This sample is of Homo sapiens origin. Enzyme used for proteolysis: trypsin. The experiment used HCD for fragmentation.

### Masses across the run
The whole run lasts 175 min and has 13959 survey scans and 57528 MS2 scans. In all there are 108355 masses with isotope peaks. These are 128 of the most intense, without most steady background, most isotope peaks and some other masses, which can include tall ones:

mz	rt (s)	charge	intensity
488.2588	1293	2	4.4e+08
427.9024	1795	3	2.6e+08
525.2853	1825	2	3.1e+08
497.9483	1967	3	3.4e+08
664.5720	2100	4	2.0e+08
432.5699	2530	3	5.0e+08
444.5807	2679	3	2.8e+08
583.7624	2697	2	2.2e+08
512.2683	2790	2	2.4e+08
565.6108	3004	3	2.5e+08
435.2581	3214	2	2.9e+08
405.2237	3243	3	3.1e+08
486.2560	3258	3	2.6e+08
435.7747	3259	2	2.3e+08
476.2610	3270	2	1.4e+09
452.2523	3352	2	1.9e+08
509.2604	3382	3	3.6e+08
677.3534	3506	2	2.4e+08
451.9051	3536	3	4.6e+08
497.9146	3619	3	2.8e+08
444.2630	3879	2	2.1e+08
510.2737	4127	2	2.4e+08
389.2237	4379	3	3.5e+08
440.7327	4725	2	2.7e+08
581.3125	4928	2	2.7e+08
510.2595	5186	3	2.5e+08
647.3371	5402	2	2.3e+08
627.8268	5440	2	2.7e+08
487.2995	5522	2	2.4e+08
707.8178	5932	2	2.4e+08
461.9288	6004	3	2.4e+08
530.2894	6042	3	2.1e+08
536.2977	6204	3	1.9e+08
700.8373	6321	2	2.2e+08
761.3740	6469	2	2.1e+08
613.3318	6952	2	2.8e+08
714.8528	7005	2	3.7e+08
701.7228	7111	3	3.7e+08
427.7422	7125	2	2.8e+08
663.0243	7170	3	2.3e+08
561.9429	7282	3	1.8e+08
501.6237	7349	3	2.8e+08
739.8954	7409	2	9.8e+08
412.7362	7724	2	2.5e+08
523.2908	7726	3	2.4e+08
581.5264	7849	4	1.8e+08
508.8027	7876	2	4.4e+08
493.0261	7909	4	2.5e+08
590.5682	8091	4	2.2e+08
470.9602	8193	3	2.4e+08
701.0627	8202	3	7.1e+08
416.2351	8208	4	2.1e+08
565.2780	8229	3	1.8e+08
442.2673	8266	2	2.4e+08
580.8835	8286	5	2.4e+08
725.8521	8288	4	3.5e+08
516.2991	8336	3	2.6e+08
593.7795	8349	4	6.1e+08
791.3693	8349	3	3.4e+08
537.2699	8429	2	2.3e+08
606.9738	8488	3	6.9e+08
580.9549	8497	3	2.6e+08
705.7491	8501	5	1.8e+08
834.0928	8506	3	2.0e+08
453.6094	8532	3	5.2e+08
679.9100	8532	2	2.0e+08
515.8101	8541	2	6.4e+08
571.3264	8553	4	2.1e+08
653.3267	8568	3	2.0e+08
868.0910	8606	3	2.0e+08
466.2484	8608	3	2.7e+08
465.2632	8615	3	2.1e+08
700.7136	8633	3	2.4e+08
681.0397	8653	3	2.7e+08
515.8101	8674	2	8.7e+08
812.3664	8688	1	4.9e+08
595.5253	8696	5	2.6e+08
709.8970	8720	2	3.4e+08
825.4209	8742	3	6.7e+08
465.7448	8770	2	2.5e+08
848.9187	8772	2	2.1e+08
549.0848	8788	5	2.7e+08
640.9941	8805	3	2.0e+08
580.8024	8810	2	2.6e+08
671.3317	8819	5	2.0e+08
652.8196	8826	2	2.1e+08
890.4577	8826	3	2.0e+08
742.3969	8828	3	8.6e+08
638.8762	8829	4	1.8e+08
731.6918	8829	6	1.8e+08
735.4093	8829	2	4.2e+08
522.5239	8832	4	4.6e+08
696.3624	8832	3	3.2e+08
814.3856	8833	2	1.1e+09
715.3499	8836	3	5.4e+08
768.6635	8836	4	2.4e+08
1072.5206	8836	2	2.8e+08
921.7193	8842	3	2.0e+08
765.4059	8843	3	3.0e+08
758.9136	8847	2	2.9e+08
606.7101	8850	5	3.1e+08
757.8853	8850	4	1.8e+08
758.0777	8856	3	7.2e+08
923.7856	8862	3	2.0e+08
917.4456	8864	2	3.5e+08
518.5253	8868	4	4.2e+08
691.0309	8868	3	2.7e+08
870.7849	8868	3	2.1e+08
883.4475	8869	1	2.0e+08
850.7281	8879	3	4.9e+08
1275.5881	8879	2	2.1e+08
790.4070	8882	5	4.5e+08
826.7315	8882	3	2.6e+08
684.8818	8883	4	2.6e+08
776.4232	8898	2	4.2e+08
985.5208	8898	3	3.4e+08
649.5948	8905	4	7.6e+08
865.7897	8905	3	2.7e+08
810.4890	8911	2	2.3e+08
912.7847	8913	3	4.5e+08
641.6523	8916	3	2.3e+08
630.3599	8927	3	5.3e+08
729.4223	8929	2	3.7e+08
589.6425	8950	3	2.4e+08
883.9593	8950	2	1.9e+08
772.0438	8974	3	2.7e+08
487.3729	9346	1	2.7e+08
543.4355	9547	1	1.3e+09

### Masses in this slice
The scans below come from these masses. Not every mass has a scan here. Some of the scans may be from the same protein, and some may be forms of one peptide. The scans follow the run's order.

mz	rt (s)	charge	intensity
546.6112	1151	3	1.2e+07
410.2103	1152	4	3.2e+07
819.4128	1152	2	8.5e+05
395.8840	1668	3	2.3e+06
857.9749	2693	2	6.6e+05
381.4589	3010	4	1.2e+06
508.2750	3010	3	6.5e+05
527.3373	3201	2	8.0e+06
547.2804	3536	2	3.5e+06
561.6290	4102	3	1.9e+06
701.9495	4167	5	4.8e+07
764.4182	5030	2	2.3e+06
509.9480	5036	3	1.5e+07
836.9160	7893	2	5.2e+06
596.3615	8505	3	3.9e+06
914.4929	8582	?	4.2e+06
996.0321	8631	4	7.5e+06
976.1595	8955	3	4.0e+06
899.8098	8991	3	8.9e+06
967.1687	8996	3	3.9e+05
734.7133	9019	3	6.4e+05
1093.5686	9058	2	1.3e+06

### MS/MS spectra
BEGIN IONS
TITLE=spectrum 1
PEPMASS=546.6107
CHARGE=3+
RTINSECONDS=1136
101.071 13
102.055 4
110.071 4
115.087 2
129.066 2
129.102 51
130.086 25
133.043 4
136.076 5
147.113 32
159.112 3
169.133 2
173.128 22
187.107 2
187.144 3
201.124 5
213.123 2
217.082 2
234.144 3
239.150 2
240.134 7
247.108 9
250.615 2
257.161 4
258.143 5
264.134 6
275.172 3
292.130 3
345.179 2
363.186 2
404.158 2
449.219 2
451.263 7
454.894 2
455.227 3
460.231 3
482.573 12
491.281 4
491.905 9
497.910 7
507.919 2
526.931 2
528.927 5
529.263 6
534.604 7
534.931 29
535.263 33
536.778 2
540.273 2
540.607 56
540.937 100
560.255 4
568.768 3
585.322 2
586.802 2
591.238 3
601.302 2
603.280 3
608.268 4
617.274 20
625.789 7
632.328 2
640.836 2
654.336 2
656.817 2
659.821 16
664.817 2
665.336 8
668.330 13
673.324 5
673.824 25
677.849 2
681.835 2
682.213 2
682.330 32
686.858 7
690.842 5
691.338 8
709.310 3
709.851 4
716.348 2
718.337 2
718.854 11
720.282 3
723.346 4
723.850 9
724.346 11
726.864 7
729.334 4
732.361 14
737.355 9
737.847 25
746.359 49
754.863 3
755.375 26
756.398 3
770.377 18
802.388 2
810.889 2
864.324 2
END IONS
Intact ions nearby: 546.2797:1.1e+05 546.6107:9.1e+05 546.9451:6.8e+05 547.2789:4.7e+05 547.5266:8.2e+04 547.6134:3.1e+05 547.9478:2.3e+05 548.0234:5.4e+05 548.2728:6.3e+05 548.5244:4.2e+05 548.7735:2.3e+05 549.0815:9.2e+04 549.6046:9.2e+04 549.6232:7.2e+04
Peak assignments: 147.113 [y1]; 275.172 [y2]; 451.263 [y8²⁺]; 292.130 [b2]; 568.768 [b9²⁺]; 625.789 [b10²⁺]; 682.330 [b11²⁺]; 746.359 [b12²⁺]; 129.102 [y1-H2O]; 130.086 [y1-NH3]; 257.161 [y2-H2O]; 258.143 [y2-NH3]; 585.322 [y10-NH3²⁺]; 665.336 [y11-NH3²⁺]; 591.238 [b4-NH3]; 720.282 [b5-NH3]; 404.158 [b6-NH3²⁺]; 864.324 [b7-NH3]; 560.255 [b9-NH3²⁺]; 617.274 [b10-NH3²⁺]; 673.324 [b11-H2O²⁺]; 673.824 [b11-NH3²⁺]; 737.355 [b12-H2O²⁺]; 737.847 [b12-NH3²⁺]; 101.071 [a1]; 264.134 [a2]; 540.607 [precursor-H2O³⁺]; 540.937 [precursor-NH3³⁺]; 217.082 [internal ES]; 102.055 [imm(E)]; 133.043 [imm(C(cam))]; 136.076 [imm(Y)]
Putative IDs:
1. QYC[+57.0215]RESGVRNLQK [0.99]

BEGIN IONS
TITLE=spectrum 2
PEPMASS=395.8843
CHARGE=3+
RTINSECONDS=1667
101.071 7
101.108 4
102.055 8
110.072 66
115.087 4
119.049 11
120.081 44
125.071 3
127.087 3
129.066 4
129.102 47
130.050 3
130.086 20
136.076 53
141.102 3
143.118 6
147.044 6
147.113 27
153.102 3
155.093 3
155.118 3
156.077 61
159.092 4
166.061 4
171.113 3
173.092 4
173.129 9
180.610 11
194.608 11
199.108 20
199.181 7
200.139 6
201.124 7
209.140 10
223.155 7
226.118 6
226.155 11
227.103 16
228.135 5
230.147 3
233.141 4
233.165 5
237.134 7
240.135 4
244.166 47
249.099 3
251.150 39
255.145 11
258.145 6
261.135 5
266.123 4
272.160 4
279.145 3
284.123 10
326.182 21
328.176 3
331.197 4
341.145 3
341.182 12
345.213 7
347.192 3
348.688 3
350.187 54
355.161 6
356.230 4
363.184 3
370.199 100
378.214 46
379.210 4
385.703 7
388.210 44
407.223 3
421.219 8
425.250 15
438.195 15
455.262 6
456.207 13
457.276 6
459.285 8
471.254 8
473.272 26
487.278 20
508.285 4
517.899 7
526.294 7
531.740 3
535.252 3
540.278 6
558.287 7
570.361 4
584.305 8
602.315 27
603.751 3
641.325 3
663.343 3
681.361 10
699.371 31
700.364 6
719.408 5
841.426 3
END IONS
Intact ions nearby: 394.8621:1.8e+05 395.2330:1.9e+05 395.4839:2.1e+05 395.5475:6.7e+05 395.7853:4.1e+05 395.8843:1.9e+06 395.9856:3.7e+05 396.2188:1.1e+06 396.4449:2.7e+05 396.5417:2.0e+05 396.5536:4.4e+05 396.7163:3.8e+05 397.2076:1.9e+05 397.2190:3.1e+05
Peak assignments: 147.113 [y1]; 244.166 [y2]; 345.213 [y3]; 473.272 [y5]; 602.315 [y6]; 699.371 [y7]; 350.187 [y7²⁺]; 251.150 [b2]; 388.210 [b3]; 194.608 [b3²⁺]; 487.278 [b4]; 385.703 [b7²⁺]; 841.426 [b8]; 421.219 [b8²⁺]; 129.102 [y1-H2O]; 130.086 [y1-NH3]; 226.155 [y2-H2O]; 455.262 [y5-H2O]; 228.135 [y5-H2O²⁺]; 584.305 [y6-H2O]; 681.361 [y7-H2O]; 341.182 [y7-H2O²⁺]; 233.141 [b2-H2O]; 370.199 [b3-H2O]; 223.155 [a2]; 459.285 [a4]; 101.071 [internal GA-CO]; 129.066 [internal GA]; 171.113 [internal TP-CO]; 173.092 [internal AT]; 199.108 [internal TP]; 209.140 [internal HV-CO]; 227.103 [internal PE]; 237.134 [internal HV]; 284.123 [internal PEG]; 355.161 [internal PEGA]; 456.207 [internal PEGAT]; 101.108 [imm(K)]; 102.055 [imm(E)]; 110.072 [imm(H)]
Putative IDs:
1. HLHVPEGATPK [0.99]

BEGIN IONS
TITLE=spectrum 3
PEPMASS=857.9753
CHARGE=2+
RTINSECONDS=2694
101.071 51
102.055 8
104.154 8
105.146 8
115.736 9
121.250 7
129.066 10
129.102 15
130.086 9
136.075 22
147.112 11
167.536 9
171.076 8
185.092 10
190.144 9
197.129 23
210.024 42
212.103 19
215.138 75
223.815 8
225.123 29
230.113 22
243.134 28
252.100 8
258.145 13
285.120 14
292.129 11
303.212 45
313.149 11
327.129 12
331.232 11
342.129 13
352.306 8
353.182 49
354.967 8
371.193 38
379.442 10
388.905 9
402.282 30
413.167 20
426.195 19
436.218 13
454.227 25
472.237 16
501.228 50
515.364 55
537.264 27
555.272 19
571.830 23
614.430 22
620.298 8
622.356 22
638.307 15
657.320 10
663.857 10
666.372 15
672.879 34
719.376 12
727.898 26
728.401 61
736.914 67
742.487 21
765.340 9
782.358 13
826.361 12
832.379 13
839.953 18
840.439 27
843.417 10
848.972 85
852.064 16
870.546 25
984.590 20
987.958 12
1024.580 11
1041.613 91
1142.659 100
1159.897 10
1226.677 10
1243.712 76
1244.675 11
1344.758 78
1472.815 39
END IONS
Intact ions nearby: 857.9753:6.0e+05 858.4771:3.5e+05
Peak assignments: 147.112 [y1]; 303.212 [y2]; 402.282 [y3]; 515.364 [y4]; 614.430 [y5]; 742.487 [y6]; 870.546 [y7]; 984.590 [y8]; 1041.613 [y9]; 1142.659 [y10]; 571.830 [y10²⁺]; 1243.712 [y11]; 622.356 [y11²⁺]; 1344.758 [y12]; 672.879 [y12²⁺]; 1472.815 [y13]; 736.914 [y13²⁺]; 243.134 [b2]; 371.193 [b3]; 472.237 [b4]; 129.102 [y1-H2O]; 130.086 [y1-NH3]; 1024.580 [y9-NH3]; 1226.677 [y11-NH3]; 727.898 [y13-H2O²⁺]; 728.401 [y13-NH3²⁺]; 225.123 [b2-H2O]; 353.182 [b3-H2O]; 454.227 [b4-H2O]; 555.272 [b5-H2O]; 102.055 [a1]; 215.138 [a2]; 848.972 [precursor-H2O²⁺]; 212.103 [internal QT-H2O]; 230.113 [internal QT]; 101.071 [imm(Q)]
Putative IDs:
1. EIQTTTGNQQVLVRK [0.99]

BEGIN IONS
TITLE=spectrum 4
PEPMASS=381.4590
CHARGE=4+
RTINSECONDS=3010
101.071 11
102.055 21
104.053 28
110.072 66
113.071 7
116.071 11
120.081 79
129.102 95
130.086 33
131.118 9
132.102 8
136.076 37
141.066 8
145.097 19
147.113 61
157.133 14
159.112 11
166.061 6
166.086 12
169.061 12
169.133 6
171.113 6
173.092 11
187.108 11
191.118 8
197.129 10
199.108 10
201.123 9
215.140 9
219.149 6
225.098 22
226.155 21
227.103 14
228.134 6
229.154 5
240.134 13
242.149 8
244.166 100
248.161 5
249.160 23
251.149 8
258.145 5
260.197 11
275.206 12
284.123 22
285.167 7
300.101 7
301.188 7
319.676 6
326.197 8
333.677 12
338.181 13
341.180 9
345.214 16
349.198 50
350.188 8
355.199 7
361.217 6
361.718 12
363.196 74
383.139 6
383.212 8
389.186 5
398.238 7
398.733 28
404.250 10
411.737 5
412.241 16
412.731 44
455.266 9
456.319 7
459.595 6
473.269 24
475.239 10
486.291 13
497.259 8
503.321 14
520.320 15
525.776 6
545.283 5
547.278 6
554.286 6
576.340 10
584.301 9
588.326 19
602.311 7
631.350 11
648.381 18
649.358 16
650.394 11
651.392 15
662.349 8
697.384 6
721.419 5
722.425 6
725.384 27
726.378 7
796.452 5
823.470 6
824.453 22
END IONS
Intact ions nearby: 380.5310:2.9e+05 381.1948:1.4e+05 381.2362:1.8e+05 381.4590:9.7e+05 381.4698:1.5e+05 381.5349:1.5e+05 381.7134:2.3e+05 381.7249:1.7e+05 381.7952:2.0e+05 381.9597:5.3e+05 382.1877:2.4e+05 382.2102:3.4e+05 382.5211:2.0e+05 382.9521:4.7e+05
Against scan 2, this peptide measures about 337.18 Da heavier. Recurring here: that scan's y1, y2, y3, y5, y6 and y7²⁺. Moved by the same mass, divided by the ion's charge: scan 2's b2 to 588.326 (b5 here), b3 to 725.384 (b6 here), b3²⁺ to 363.196 (b6²⁺ here), b4 to 824.453 (b7 here), b7²⁺ to 554.286 (b10²⁺ here).
Peak assignments: 147.113 [y1]; 244.166 [y2]; 345.214 [y3]; 473.269 [y5]; 602.311 [y6]; 350.188 [y7²⁺]; 225.098 [b2]; 338.181 [b3]; 475.239 [b4]; 588.326 [b5]; 725.384 [b6]; 363.196 [b6²⁺]; 824.453 [b7]; 412.731 [b7²⁺]; 525.776 [b9²⁺]; 554.286 [b10²⁺]; 129.102 [y1-H2O]; 130.086 [y1-NH3]; 226.155 [y2-H2O]; 398.238 [y4-H2O]; 455.266 [y5-H2O]; 228.134 [y5-H2O²⁺]; 584.301 [y6-H2O]; 341.180 [y7-H2O²⁺]; 545.283 [b10-H2O²⁺]; 697.384 [a6]; 796.452 [a7]; 284.123 [internal PEG]; 102.055 [imm(E)]; 110.072 [imm(H)]
Putative IDs:
1. SHIHLHVPEGATPK [0.99]

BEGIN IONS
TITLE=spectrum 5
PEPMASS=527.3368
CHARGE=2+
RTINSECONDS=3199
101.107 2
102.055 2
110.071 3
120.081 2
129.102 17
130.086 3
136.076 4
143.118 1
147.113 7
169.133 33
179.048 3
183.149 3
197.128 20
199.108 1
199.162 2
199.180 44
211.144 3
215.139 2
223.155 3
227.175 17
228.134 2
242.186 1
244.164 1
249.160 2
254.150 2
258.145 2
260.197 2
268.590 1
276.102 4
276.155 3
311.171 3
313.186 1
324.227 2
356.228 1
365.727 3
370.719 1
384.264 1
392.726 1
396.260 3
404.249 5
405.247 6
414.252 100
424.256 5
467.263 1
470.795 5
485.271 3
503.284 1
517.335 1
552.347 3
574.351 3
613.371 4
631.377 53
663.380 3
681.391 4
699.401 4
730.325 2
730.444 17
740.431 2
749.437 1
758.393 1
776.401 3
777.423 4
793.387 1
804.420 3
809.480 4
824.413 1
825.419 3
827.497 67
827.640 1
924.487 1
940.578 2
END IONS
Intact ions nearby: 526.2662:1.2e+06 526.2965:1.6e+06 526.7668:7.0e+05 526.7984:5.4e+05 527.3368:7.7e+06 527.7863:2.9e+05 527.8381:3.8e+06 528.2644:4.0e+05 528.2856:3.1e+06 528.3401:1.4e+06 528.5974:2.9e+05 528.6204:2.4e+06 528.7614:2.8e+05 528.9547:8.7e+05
Peak assignments: 147.113 [y1]; 276.155 [y2]; 404.249 [y3]; 517.335 [y4]; 574.351 [y5]; 631.377 [y6]; 730.444 [y7]; 365.727 [y7²⁺]; 827.497 [y8]; 414.252 [y8²⁺]; 940.578 [y9]; 470.795 [y9²⁺]; 227.175 [b2]; 324.227 [b3]; 129.102 [y1-H2O]; 130.086 [y1-NH3]; 258.145 [y2-H2O]; 613.371 [y6-H2O]; 809.480 [y8-H2O]; 405.247 [y8-H2O²⁺]; 199.180 [a2]; 169.133 [internal PV-CO]; 183.149 [internal LP-CO]; 197.128 [internal PV]; 211.144 [internal LP]; 228.134 [internal GGI]; 242.186 [internal IK]; 254.150 [internal PVG]; 311.171 [internal PVGG]; 356.228 [internal GGIK]; 424.256 [internal PVGGI]; 552.347 [internal PVGGIK]; 101.107 [imm(K)]; 102.055 [imm(E)]
Putative IDs:
1. ILPVGGIKEK [0.99]

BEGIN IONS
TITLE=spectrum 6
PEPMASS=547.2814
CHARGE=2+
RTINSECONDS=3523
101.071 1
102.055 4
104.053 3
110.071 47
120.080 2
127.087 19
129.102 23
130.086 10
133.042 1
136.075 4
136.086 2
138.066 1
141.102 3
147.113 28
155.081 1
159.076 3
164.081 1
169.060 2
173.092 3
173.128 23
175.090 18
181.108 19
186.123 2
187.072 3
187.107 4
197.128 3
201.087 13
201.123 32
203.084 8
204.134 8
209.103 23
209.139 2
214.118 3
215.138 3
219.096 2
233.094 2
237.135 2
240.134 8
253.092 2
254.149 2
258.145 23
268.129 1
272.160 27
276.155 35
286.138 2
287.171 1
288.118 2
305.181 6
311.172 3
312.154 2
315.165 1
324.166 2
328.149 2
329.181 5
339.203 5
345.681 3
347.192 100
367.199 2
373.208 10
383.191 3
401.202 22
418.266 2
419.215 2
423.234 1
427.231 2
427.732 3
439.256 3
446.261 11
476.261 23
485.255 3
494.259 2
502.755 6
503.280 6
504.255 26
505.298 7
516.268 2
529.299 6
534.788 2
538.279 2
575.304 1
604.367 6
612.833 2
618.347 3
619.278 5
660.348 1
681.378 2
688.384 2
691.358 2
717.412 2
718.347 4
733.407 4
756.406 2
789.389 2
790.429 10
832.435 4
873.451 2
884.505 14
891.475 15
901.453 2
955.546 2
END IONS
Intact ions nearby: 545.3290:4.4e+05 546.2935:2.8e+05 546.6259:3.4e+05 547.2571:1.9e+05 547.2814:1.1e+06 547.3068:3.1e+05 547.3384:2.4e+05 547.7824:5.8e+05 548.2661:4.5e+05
Peak assignments: 147.113 [y1]; 204.134 [y2]; 305.181 [y3]; 418.266 [y4]; 505.298 [y5]; 604.367 [y6]; 733.407 [y7]; 790.429 [y8]; 891.475 [y9]; 203.084 [b2]; 129.102 [y1-H2O]; 130.086 [y1-NH3]; 186.123 [y2-H2O]; 187.107 [y2-NH3]; 287.171 [y3-H2O]; 502.755 [y10-H2O²⁺]; 175.090 [a2]; 538.279 [precursor-H2O²⁺]; 102.055 [imm(E)]; 104.053 [imm(M)]
Putative IDs:
1. AMTGEVSLTGK [0.99]

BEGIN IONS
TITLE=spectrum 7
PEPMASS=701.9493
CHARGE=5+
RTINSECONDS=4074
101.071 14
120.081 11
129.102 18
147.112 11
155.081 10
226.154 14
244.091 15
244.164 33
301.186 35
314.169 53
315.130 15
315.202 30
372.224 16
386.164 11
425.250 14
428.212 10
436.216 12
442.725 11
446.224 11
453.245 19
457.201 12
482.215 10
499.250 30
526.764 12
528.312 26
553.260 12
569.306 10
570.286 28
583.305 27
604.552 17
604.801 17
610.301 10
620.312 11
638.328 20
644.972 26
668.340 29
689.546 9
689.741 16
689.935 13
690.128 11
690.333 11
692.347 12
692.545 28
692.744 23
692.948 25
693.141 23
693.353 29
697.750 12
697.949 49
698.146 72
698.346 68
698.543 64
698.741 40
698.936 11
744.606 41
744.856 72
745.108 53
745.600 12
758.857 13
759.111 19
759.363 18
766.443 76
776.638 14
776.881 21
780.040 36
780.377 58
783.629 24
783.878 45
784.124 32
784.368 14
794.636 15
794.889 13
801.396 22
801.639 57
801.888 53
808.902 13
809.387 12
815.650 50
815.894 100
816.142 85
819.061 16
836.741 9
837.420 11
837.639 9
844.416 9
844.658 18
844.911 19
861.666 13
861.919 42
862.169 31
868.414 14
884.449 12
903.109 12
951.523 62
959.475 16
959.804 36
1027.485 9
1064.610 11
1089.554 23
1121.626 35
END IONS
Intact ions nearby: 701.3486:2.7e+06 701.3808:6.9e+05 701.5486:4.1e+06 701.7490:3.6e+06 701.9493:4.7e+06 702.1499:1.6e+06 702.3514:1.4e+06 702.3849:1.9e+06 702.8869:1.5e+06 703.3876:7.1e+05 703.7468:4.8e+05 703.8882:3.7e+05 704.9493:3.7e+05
Peak assignments: none made
Putative IDs: no confident match
Seems to contain ions of: GPQGLGQPSGPLPAK (2+), giving 147.112 [y1]; 155.081 [b2]; 315.202 [y3]; 453.245 [b5]; 638.328 [b7]; 766.443 [y8]; 951.523 [y10]; 1064.610 [y11]; 1121.626 [y12]

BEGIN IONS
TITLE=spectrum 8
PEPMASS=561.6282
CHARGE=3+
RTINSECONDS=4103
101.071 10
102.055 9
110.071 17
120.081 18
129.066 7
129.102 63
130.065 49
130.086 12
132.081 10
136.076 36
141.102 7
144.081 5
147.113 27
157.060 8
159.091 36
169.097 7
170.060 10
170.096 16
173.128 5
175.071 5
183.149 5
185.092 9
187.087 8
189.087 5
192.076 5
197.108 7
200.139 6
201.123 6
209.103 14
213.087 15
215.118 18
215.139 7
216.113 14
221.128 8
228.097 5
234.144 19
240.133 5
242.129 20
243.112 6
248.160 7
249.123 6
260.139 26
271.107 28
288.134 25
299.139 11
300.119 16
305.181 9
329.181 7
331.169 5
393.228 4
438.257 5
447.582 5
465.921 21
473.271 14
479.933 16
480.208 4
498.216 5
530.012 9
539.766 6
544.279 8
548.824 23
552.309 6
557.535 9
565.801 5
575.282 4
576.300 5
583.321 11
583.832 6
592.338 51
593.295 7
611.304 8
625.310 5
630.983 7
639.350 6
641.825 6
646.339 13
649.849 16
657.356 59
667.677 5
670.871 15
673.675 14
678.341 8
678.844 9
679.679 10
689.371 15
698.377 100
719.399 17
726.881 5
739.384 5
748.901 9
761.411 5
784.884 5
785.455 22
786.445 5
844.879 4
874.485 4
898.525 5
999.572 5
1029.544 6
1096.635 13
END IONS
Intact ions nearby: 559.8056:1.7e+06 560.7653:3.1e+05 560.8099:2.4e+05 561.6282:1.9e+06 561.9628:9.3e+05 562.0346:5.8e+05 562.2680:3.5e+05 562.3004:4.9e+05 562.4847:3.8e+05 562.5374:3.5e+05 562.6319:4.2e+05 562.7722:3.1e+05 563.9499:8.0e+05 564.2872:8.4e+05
Peak assignments: 147.113 [y1]; 234.144 [y2]; 305.181 [y3]; 473.271 [y5]; 657.356 [y7]; 329.181 [y7²⁺]; 785.455 [y8]; 393.228 [y8²⁺]; 1096.635 [y11]; 548.824 [y11²⁺]; 592.338 [y12²⁺]; 649.849 [y13²⁺]; 698.377 [y14²⁺]; 465.921 [y14³⁺]; 748.901 [y15²⁺]; 288.134 [b2]; 129.102 [y1-H2O]; 130.086 [y1-NH3]; 639.350 [y7-H2O]; 689.371 [y14-H2O²⁺]; 260.139 [a2]; 240.133 [internal PAA]; 300.119 [internal PDS]; 498.216 [internal PDSPT]; 611.304 [internal PDSPTI]; 159.091 [imm(W)]
Putative IDs:
1. WTPDSPTIKPSPAASK [0.99]

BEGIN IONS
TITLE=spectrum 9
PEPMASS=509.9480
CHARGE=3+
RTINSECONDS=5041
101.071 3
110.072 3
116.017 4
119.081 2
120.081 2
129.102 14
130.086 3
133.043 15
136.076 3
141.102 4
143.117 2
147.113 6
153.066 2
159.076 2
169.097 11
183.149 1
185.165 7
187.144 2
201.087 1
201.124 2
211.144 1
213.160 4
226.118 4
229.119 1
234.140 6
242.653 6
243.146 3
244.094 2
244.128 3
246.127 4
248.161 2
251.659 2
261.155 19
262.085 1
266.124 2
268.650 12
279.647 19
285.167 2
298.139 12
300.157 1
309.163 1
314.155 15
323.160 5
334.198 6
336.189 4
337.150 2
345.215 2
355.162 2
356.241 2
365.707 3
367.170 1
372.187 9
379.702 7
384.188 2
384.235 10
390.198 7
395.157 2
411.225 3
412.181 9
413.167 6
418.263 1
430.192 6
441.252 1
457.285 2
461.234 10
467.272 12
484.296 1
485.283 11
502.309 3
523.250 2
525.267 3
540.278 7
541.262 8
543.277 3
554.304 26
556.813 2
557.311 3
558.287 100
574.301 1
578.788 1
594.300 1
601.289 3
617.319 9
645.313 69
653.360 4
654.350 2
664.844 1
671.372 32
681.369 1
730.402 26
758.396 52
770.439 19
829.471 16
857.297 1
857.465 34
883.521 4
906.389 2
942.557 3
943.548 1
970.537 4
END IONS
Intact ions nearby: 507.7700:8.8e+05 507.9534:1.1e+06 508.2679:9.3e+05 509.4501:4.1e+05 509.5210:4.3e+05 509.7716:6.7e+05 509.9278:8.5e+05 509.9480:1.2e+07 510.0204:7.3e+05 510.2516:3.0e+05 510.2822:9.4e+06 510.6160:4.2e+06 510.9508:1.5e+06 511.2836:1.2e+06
Peak assignments: 147.113 [y1]; 261.155 [y2]; 390.198 [y3]; 461.234 [y4]; 558.287 [y5]; 279.647 [y5²⁺]; 671.372 [y6]; 336.189 [y6²⁺]; 770.439 [y7]; 883.521 [y8]; 285.167 [b3]; 384.235 [b4]; 485.283 [b5]; 243.146 [b5²⁺]; 645.313 [b6]; 323.160 [b6²⁺]; 758.396 [b7]; 379.702 [b7²⁺]; 857.465 [b8]; 129.102 [y1-H2O]; 130.086 [y1-NH3]; 244.128 [y2-NH3]; 372.187 [y3-H2O]; 540.278 [y5-H2O]; 541.262 [y5-NH3]; 653.360 [y6-H2O]; 654.350 [y6-NH3]; 467.272 [b5-H2O]; 234.140 [b5-H2O²⁺]; 314.155 [b6-H2O²⁺]; 356.241 [a4]; 457.285 [a5]; 617.319 [a6]; 730.402 [a7]; 829.471 [a8]; 141.102 [internal PA-CO]; 169.097 [internal PA]; 183.149 [internal LP-CO]; 185.165 [internal IV-CO]; 201.087 [internal AE]; 201.124 [internal VT]; 211.144 [internal LP]; 213.160 [internal IV]; 244.094 [internal EN]; 262.085 [internal TC[+57.0215]]; 298.139 [internal PAE]; 411.225 [internal LPAE]; 412.181 [internal PAEN]; 133.043 [imm(C(cam))]
Putative IDs:
1. RAGVTC[+57.0215]IVLPAENK [0.99]

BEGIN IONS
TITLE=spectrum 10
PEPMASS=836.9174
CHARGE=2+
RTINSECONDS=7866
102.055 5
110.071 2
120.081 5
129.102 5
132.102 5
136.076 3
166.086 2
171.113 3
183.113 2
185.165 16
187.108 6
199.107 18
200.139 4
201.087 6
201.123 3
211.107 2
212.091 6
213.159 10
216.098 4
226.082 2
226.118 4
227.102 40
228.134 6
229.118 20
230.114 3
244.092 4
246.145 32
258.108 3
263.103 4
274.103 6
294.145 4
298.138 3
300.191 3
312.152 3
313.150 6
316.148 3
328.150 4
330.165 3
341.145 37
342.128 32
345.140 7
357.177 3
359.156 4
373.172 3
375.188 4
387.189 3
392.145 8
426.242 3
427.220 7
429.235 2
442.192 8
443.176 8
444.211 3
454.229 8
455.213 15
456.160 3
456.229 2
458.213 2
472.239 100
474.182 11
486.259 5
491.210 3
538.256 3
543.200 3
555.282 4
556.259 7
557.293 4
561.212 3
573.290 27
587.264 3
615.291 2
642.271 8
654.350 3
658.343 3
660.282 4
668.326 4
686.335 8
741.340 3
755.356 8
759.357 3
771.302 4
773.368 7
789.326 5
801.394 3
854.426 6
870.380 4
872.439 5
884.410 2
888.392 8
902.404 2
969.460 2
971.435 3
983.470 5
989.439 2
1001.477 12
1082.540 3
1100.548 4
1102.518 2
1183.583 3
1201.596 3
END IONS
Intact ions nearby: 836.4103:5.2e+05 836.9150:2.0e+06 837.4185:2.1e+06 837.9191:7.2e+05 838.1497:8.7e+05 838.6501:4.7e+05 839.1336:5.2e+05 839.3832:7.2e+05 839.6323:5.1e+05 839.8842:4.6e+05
Peak assignments: 132.102 [y1]; 246.145 [y2]; 375.188 [y3]; 472.239 [y4]; 573.290 [y5]; 801.394 [y7]; 213.159 [b2]; 300.191 [b3]; 486.259 [b5]; 557.293 [b6]; 686.335 [b7]; 773.368 [b8]; 872.439 [b9]; 1001.477 [b10]; 1100.548 [b11]; 1201.596 [b12]; 228.134 [y2-H2O]; 229.118 [y2-NH3]; 357.177 [y3-H2O]; 454.229 [y4-H2O]; 455.213 [y4-NH3]; 555.282 [y5-H2O]; 556.259 [y5-NH3]; 654.350 [y6-H2O]; 668.326 [b7-H2O]; 755.356 [b8-H2O]; 854.426 [b9-H2O]; 983.470 [b10-H2O]; 1082.540 [b11-H2O]; 1183.583 [b12-H2O]; 185.165 [a2]; 658.343 [a7]; 171.113 [internal TP-CO]; 183.113 [internal VT-H2O]; 187.108 [internal VS]; 199.107 [internal TP]; 201.087 [internal EA]; 201.123 [internal VT]; 216.098 [internal EN-CO]; 226.082 [internal EN-H2O]; 227.102 [internal PE]; 244.092 [internal EN]; 258.108 [internal GEA]; 274.103 [internal SGE]; 298.138 [internal ESV-H2O]; 316.148 [internal ESV]; 328.150 [internal TPE]; 330.165 [internal EVT]; 341.145 [internal PEN]; 345.140 [internal SGEA]; 373.172 [internal VSGE]; 387.189 [internal AESV]; 427.220 [internal EVTP]; 429.235 [internal VEVT]; 442.192 [internal TPEN]; 102.055 [imm(E)]
Putative IDs:
1. IVSGEAESVEVTPENL [0.99]

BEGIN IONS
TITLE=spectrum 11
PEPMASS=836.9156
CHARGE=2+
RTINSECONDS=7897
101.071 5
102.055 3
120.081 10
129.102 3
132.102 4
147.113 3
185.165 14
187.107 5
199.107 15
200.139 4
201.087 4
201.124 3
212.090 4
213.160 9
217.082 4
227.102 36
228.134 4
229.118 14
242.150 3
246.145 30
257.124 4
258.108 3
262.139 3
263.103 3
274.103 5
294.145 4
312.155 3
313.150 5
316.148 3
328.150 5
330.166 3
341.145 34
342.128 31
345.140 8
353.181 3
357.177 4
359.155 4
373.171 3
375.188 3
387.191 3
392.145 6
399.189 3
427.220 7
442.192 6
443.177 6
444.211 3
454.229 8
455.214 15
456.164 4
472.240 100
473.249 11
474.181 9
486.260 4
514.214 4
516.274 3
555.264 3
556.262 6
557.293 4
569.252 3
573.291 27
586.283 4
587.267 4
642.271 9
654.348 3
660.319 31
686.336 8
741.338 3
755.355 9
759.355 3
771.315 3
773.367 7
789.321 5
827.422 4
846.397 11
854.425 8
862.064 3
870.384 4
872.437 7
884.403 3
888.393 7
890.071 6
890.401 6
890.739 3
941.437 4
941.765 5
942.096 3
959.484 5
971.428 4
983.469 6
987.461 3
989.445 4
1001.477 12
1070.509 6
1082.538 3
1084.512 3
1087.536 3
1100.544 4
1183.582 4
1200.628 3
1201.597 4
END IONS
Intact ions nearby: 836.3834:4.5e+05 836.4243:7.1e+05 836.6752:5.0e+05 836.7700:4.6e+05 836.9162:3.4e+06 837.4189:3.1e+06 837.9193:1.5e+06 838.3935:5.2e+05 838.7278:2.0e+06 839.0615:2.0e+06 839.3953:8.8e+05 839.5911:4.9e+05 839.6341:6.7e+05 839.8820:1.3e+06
Same precursor as scan 10. The peaks in common include that scan's b10, b11, b12, y1, y2, y3, y4 and y5.
Peak assignments: 132.102 [y1]; 246.145 [y2]; 375.188 [y3]; 472.240 [y4]; 573.291 [y5]; 213.160 [b2]; 486.260 [b5]; 557.293 [b6]; 686.336 [b7]; 773.367 [b8]; 872.437 [b9]; 1001.477 [b10]; 1100.544 [b11]; 1201.597 [b12]; 228.134 [y2-H2O]; 229.118 [y2-NH3]; 357.177 [y3-H2O]; 454.229 [y4-H2O]; 455.214 [y4-NH3]; 556.262 [y5-NH3]; 654.348 [y6-H2O]; 755.355 [b8-H2O]; 854.425 [b9-H2O]; 983.469 [b10-H2O]; 1082.538 [b11-H2O]; 1183.582 [b12-H2O]; 185.165 [a2]; 187.107 [internal VS]; 199.107 [internal TP]; 201.087 [internal EA]; 201.124 [internal VT]; 217.082 [internal ES]; 227.102 [internal PE]; 258.108 [internal GEA]; 274.103 [internal SGE]; 312.155 [internal EVT-H2O]; 316.148 [internal ESV]; 328.150 [internal TPE]; 330.166 [internal EVT]; 341.145 [internal PEN]; 345.140 [internal SGEA]; 373.171 [internal VSGE]; 427.220 [internal EVTP]; 442.192 [internal TPEN]; 102.055 [imm(E)]
Putative IDs:
1. IVSGEAESVEVTPENL [0.99]

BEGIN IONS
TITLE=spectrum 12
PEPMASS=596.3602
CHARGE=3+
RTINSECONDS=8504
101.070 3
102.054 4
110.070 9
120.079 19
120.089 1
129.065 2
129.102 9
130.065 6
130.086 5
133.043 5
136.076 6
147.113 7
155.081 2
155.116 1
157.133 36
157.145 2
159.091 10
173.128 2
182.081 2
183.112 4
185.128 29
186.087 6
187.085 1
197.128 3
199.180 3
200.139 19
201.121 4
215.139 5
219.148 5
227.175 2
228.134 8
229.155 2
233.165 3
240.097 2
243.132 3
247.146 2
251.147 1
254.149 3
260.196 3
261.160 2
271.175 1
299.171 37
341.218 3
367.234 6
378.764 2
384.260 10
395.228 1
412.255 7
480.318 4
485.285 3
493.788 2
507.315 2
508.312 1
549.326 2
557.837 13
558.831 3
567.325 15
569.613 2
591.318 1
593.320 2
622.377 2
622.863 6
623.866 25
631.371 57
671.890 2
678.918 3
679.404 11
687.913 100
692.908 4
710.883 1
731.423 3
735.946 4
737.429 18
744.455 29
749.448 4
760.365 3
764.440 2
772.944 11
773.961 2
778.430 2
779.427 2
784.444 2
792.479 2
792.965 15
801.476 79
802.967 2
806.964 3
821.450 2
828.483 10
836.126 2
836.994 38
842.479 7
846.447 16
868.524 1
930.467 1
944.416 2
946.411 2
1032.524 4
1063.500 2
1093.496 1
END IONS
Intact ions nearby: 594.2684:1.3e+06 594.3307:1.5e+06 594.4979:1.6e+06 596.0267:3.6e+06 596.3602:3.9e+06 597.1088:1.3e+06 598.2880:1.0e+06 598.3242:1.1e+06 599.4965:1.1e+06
Peak assignments: 147.113 [y1]; 260.196 [y2]; 378.764 [y6²⁺]; 507.315 [y8²⁺]; 557.837 [y9²⁺]; 631.371 [y10²⁺]; 687.913 [y11²⁺]; 744.455 [y12²⁺]; 801.476 [y13²⁺]; 836.994 [y14²⁺]; 185.128 [b2]; 299.171 [b3]; 412.255 [b4]; 129.102 [y1-H2O]; 130.086 [y1-NH3]; 200.139 [y3-NH3²⁺]; 549.326 [y9-NH3²⁺]; 622.863 [y10-NH3²⁺]; 679.404 [y11-NH3²⁺]; 735.946 [y12-NH3²⁺]; 792.965 [y13-NH3²⁺]; 828.483 [y14-NH3²⁺]; 395.228 [b4-NH3]; 508.312 [b5-NH3]; 157.133 [a2]; 271.175 [a3]; 384.260 [a4]; 186.087 [internal AN]; 199.180 [internal IL-CO]; 215.139 [internal EL-CO]; 227.175 [internal IL]; 228.134 [internal NI]; 233.165 [internal LF-CO]; 243.132 [internal EL]; 261.160 [internal LF]; 341.218 [internal NIL]; 101.070 [imm(Q)]; 102.054 [imm(E)]; 120.079 [imm(F)]
Putative IDs:
1. LANILFTQELARRLK as its M+1 isotope [0.99]

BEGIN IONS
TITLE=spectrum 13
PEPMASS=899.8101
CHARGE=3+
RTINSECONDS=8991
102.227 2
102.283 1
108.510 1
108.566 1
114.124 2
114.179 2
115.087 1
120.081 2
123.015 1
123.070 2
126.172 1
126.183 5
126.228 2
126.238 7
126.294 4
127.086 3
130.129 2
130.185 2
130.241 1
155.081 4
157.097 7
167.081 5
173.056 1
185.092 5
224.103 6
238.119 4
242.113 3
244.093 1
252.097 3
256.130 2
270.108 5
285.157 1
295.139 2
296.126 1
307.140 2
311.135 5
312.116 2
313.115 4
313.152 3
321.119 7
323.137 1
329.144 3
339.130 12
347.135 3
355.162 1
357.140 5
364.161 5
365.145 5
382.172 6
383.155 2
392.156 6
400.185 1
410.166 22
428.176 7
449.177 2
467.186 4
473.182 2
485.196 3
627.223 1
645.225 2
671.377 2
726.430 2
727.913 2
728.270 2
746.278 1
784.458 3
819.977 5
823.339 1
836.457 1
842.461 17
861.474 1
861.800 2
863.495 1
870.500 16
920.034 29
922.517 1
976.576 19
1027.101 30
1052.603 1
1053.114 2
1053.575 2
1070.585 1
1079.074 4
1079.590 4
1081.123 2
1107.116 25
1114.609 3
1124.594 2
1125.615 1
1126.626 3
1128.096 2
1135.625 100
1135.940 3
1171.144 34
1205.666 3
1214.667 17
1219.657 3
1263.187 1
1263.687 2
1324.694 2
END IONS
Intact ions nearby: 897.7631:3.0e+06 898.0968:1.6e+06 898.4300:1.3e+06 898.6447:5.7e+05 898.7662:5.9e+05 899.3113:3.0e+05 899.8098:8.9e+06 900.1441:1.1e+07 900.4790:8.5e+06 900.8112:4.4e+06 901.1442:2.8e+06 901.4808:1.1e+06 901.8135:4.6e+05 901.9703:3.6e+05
Peak assignments: 726.430 [y6]; 1070.585 [y9]; 671.377 [y12²⁺]; 727.913 [y13²⁺]; 784.458 [y14²⁺]; 819.977 [y15²⁺]; 870.500 [y16²⁺]; 920.034 [y17²⁺]; 976.576 [y18²⁺]; 1027.101 [y19²⁺]; 1107.116 [y20²⁺]; 1135.625 [y21²⁺]; 1171.144 [y22²⁺]; 1214.667 [y23²⁺]; 1263.187 [y24²⁺]; 842.461 [y24³⁺]; 173.056 [b2]; 270.108 [b3]; 357.140 [b4]; 428.176 [b5]; 485.196 [b6]; 645.225 [b7]; 746.278 [b8]; 922.517 [y8-NH3]; 1124.594 [y10-NH3]; 1126.626 [y21-H2O²⁺]; 1205.666 [y23-H2O²⁺]; 252.097 [b3-H2O]; 339.130 [b4-H2O]; 410.166 [b5-H2O]; 467.186 [b6-H2O]; 627.223 [b7-H2O]; 728.270 [b8-H2O]; 242.113 [a3]; 329.144 [a4]; 400.185 [a5]; 127.086 [internal GP-CO]; 155.081 [internal GP]; 157.097 [internal PS-CO]; 167.081 [internal PS-H2O]; 185.092 [internal PS]; 238.119 [internal PSA-H2O]; 256.130 [internal PSA]; 313.152 [internal GPSA]; 473.182 [internal PSAGC[+57.0215]]; 1263.687 [y24²⁺ iso1]
Putative IDs:
1. DGPSAGC[+57.0215]TIVTALLSLAMGRPVRQNL [0.99]

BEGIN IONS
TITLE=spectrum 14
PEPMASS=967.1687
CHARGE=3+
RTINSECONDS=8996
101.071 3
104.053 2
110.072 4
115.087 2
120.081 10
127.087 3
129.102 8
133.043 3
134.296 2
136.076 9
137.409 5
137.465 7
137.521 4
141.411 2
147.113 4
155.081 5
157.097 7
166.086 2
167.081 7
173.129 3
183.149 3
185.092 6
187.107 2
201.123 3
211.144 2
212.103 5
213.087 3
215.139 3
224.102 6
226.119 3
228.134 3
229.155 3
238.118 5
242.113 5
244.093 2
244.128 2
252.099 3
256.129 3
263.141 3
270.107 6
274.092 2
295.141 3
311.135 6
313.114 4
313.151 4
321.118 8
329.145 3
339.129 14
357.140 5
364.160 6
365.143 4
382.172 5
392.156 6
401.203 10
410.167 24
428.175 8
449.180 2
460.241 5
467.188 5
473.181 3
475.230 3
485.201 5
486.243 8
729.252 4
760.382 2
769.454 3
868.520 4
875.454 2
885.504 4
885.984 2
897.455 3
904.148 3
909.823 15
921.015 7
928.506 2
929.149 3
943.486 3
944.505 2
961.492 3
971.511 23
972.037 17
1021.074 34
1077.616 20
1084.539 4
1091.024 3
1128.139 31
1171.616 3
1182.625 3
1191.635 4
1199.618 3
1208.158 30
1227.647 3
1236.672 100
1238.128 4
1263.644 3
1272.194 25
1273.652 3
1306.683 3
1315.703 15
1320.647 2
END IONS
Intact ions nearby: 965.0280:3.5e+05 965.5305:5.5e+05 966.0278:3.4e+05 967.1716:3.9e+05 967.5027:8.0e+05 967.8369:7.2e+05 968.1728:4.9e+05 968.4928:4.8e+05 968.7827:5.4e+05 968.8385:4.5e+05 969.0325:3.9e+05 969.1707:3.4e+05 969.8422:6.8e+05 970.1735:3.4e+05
Against scan 13, the neutral mass is about 202.08 Da heavier. Shared peaks include that scan's b3, b4, b5 and b6. Shifted by that mass, divided by the ion's charge: that scan's y6 to 928.506 (y8 here), y14²⁺ to 885.504 (y16²⁺ here), y15²⁺ to 921.015 (y17²⁺ here), y17²⁺ to 1021.074 (y19²⁺ here), y18²⁺ to 1077.616 (y20²⁺ here).
Peak assignments: 928.506 [y8]; 885.504 [y16²⁺]; 921.015 [y17²⁺]; 1021.074 [y19²⁺]; 1077.616 [y20²⁺]; 1128.139 [y21²⁺]; 1208.158 [y22²⁺]; 1236.672 [y23²⁺]; 1272.194 [y24²⁺]; 1315.703 [y25²⁺]; 909.823 [y26³⁺]; 270.107 [b3]; 357.140 [b4]; 428.175 [b5]; 485.201 [b6]; 1227.647 [y23-H2O²⁺]; 1306.683 [y25-H2O²⁺]; 252.099 [b3-H2O]; 339.129 [b4-H2O]; 410.167 [b5-H2O]; 467.188 [b6-H2O]; 242.113 [a3]; 329.145 [a4]; 961.492 [precursor-NH3³⁺]; 127.087 [internal GP-CO]; 155.081 [internal GP]; 157.097 [internal PS-CO]; 167.081 [internal PS-H2O]; 173.129 [internal VT-CO]; 185.092 [internal PS]; 201.123 [internal VT]; 215.139 [internal TI]; 228.134 [internal NL]; 238.118 [internal PSA-H2O]; 256.129 [internal PSA]; 313.151 [internal GPSA]; 473.181 [internal PSAGC[+57.0215]]; 101.071 [imm(Q)]; 104.053 [imm(M)]; 133.043 [imm(C(cam))]
Putative IDs:
1. DGPSAGC[+57.0215]TIVTALLSLAMGRPVRQNLAM [0.90]

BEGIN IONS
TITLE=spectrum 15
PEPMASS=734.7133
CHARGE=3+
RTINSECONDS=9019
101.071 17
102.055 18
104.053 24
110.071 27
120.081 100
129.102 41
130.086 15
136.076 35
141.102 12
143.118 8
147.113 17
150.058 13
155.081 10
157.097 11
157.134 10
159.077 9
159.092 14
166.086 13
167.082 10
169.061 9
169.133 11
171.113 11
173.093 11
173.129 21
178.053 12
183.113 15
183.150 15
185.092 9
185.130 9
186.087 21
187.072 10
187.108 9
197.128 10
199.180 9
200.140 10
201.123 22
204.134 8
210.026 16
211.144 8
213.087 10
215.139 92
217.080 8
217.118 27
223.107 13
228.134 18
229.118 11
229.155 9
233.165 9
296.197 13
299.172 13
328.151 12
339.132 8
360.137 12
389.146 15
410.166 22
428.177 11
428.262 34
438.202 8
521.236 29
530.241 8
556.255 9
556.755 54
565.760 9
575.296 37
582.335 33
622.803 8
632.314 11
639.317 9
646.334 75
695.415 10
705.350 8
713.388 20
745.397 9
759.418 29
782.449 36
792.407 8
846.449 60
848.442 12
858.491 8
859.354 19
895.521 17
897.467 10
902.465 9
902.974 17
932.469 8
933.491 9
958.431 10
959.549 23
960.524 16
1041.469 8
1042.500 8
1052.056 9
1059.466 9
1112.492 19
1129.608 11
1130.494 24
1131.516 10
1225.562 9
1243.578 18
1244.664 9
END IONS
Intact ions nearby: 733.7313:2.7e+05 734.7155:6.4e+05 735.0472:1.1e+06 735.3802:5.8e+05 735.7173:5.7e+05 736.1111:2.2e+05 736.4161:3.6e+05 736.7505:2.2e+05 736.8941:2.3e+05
Peak assignments: 215.139 [y2]; 428.262 [y4]; 575.296 [y5]; 646.334 [y6]; 759.418 [y7]; 846.449 [y8]; 959.549 [y9]; 428.177 [b5]; 859.354 [b9]; 958.431 [b10]; 1059.466 [b11]; 1243.578 [b13]; 197.128 [y2-H2O]; 582.335 [y6-CH4SO]; 695.415 [y7-CH4SO]; 782.449 [y8-CH4SO]; 339.132 [b4-H2O]; 410.166 [b5-H2O]; 1041.469 [b11-H2O]; 1112.492 [b12-H2O]; 104.053 [imm(M)]
Putative IDs:
1. DGPSAGC[+57.0215]TIVTALLSLAM[+15.9949]GRPV [0.99]

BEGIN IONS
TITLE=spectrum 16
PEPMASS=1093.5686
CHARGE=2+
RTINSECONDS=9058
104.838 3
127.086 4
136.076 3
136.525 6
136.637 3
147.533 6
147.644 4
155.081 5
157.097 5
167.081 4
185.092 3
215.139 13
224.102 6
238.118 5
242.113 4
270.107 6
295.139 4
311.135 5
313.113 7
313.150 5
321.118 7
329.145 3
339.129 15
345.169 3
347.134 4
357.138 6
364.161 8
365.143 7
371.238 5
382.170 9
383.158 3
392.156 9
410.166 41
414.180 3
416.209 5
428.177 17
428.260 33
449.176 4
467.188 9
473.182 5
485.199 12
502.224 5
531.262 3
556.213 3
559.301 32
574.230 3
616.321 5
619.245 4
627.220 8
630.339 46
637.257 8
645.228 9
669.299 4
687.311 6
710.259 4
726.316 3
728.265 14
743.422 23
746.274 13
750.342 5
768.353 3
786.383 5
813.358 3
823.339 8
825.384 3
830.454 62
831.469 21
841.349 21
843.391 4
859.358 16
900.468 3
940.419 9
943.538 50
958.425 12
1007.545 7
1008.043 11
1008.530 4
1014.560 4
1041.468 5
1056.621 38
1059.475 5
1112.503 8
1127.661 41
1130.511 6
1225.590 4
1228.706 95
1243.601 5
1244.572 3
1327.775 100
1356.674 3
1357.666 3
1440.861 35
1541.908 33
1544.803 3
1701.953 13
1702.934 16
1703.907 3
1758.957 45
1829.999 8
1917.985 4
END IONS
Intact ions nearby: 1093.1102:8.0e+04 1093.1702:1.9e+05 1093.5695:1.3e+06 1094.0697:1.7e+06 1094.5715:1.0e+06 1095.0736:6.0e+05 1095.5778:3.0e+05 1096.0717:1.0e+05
Against scan 15, this peptide measures about 16.00 Da lighter. The peaks in common include that scan's b5, b9, b10, b11, b13, y2 and y4. Shifted by that mass: that scan's y5 to 559.301, y6 to 630.339, y7 to 743.422, y8 to 830.454, y9 to 943.538.
Peak assignments: 215.139 [y2]; 371.238 [y3]; 428.260 [y4]; 559.301 [y5]; 630.339 [y6]; 743.422 [y7]; 830.454 [y8]; 943.538 [y9]; 1056.621 [y10]; 1127.661 [y11]; 1228.706 [y12]; 1327.775 [y13]; 1440.861 [y14]; 1541.908 [y15]; 1758.957 [y17]; 1829.999 [y18]; 1007.545 [y20²⁺]; 270.107 [b3]; 357.138 [b4]; 428.177 [b5]; 485.199 [b6]; 645.228 [b7]; 746.274 [b8]; 859.358 [b9]; 958.425 [b10]; 1059.475 [b11]; 1130.511 [b12]; 1243.601 [b13]; 1356.674 [b14]; 339.129 [b4-H2O]; 410.166 [b5-H2O]; 467.188 [b6-H2O]; 627.220 [b7-H2O]; 728.265 [b8-H2O]; 841.349 [b9-H2O]; 940.419 [b10-H2O]; 1041.468 [b11-H2O]; 1112.503 [b12-H2O]; 1225.590 [b13-H2O]; 242.113 [a3]; 329.145 [a4]; 127.086 [internal GP-CO]; 155.081 [internal GP]; 157.097 [internal PS-CO]; 167.081 [internal PS-H2O]; 185.092 [internal PS]; 313.150 [internal GPSA]; 345.169 [internal MGR]; 416.209 [internal AMGR]; 473.182 [internal PSAGC[+57.0215]]; 574.230 [internal PSAGC[+57.0215]T]; 1008.043 [y20²⁺ iso1]; 1357.666 [b14 iso1]
Putative IDs:
1. DGPSAGC[+57.0215]TIVTALLSLAMGRPV [0.99]

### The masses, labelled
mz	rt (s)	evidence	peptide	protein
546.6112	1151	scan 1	QYC[+57.0215]RESGVRNLQK	LONP1
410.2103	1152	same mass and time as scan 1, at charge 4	QYC[+57.0215]RESGVRNLQK	LONP1
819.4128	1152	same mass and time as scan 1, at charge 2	QYC[+57.0215]RESGVRNLQK	LONP1
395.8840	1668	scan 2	HLHVPEGATPK	LONP1
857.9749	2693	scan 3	EIQTTTGNQQVLVRK	RDH11
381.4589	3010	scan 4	SHIHLHVPEGATPK	LONP1
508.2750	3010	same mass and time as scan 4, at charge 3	SHIHLHVPEGATPK	LONP1
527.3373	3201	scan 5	ILPVGGIKEK	LONP1
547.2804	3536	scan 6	AMTGEVSLTGK	LONP1
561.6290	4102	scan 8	WTPDSPTIKPSPAASK	PRDX3
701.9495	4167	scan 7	not assigned	-
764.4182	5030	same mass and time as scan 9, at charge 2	RAGVTC[+57.0215]IVLPAENK	LONP1
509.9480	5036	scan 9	RAGVTC[+57.0215]IVLPAENK	LONP1
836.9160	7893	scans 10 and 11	IVSGEAESVEVTPENL	LONP1
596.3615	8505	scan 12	LANILFTQELARRLK as its M+1 isotope	RDH11
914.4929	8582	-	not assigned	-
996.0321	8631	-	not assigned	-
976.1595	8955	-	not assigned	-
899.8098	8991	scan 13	DGPSAGC[+57.0215]TIVTALLSLAMGRPVRQNL	LONP1
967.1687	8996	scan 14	DGPSAGC[+57.0215]TIVTALLSLAMGRPVRQNLAM	LONP1
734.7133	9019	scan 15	DGPSAGC[+57.0215]TIVTALLSLAM[+15.9949]GRPV	LONP1
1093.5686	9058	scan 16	DGPSAGC[+57.0215]TIVTALLSLAMGRPV	LONP1

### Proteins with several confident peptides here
- Scans 1, 2, 4, 5, 6, 9, 10, 11, 13, 14, 15 and 16: 10 peptides of Lon protease homolog, mitochondrial (LONP1, P36776). These scans cover residues 702-714, 727-742, 838-898 and 904-917 of its 959 residues.
- Scans 3 and 12: 2 peptides of Retinol dehydrogenase 11 (RDH11, Q8TC12). These scans cover residues 84-98 and 207-221 of its 318 residues.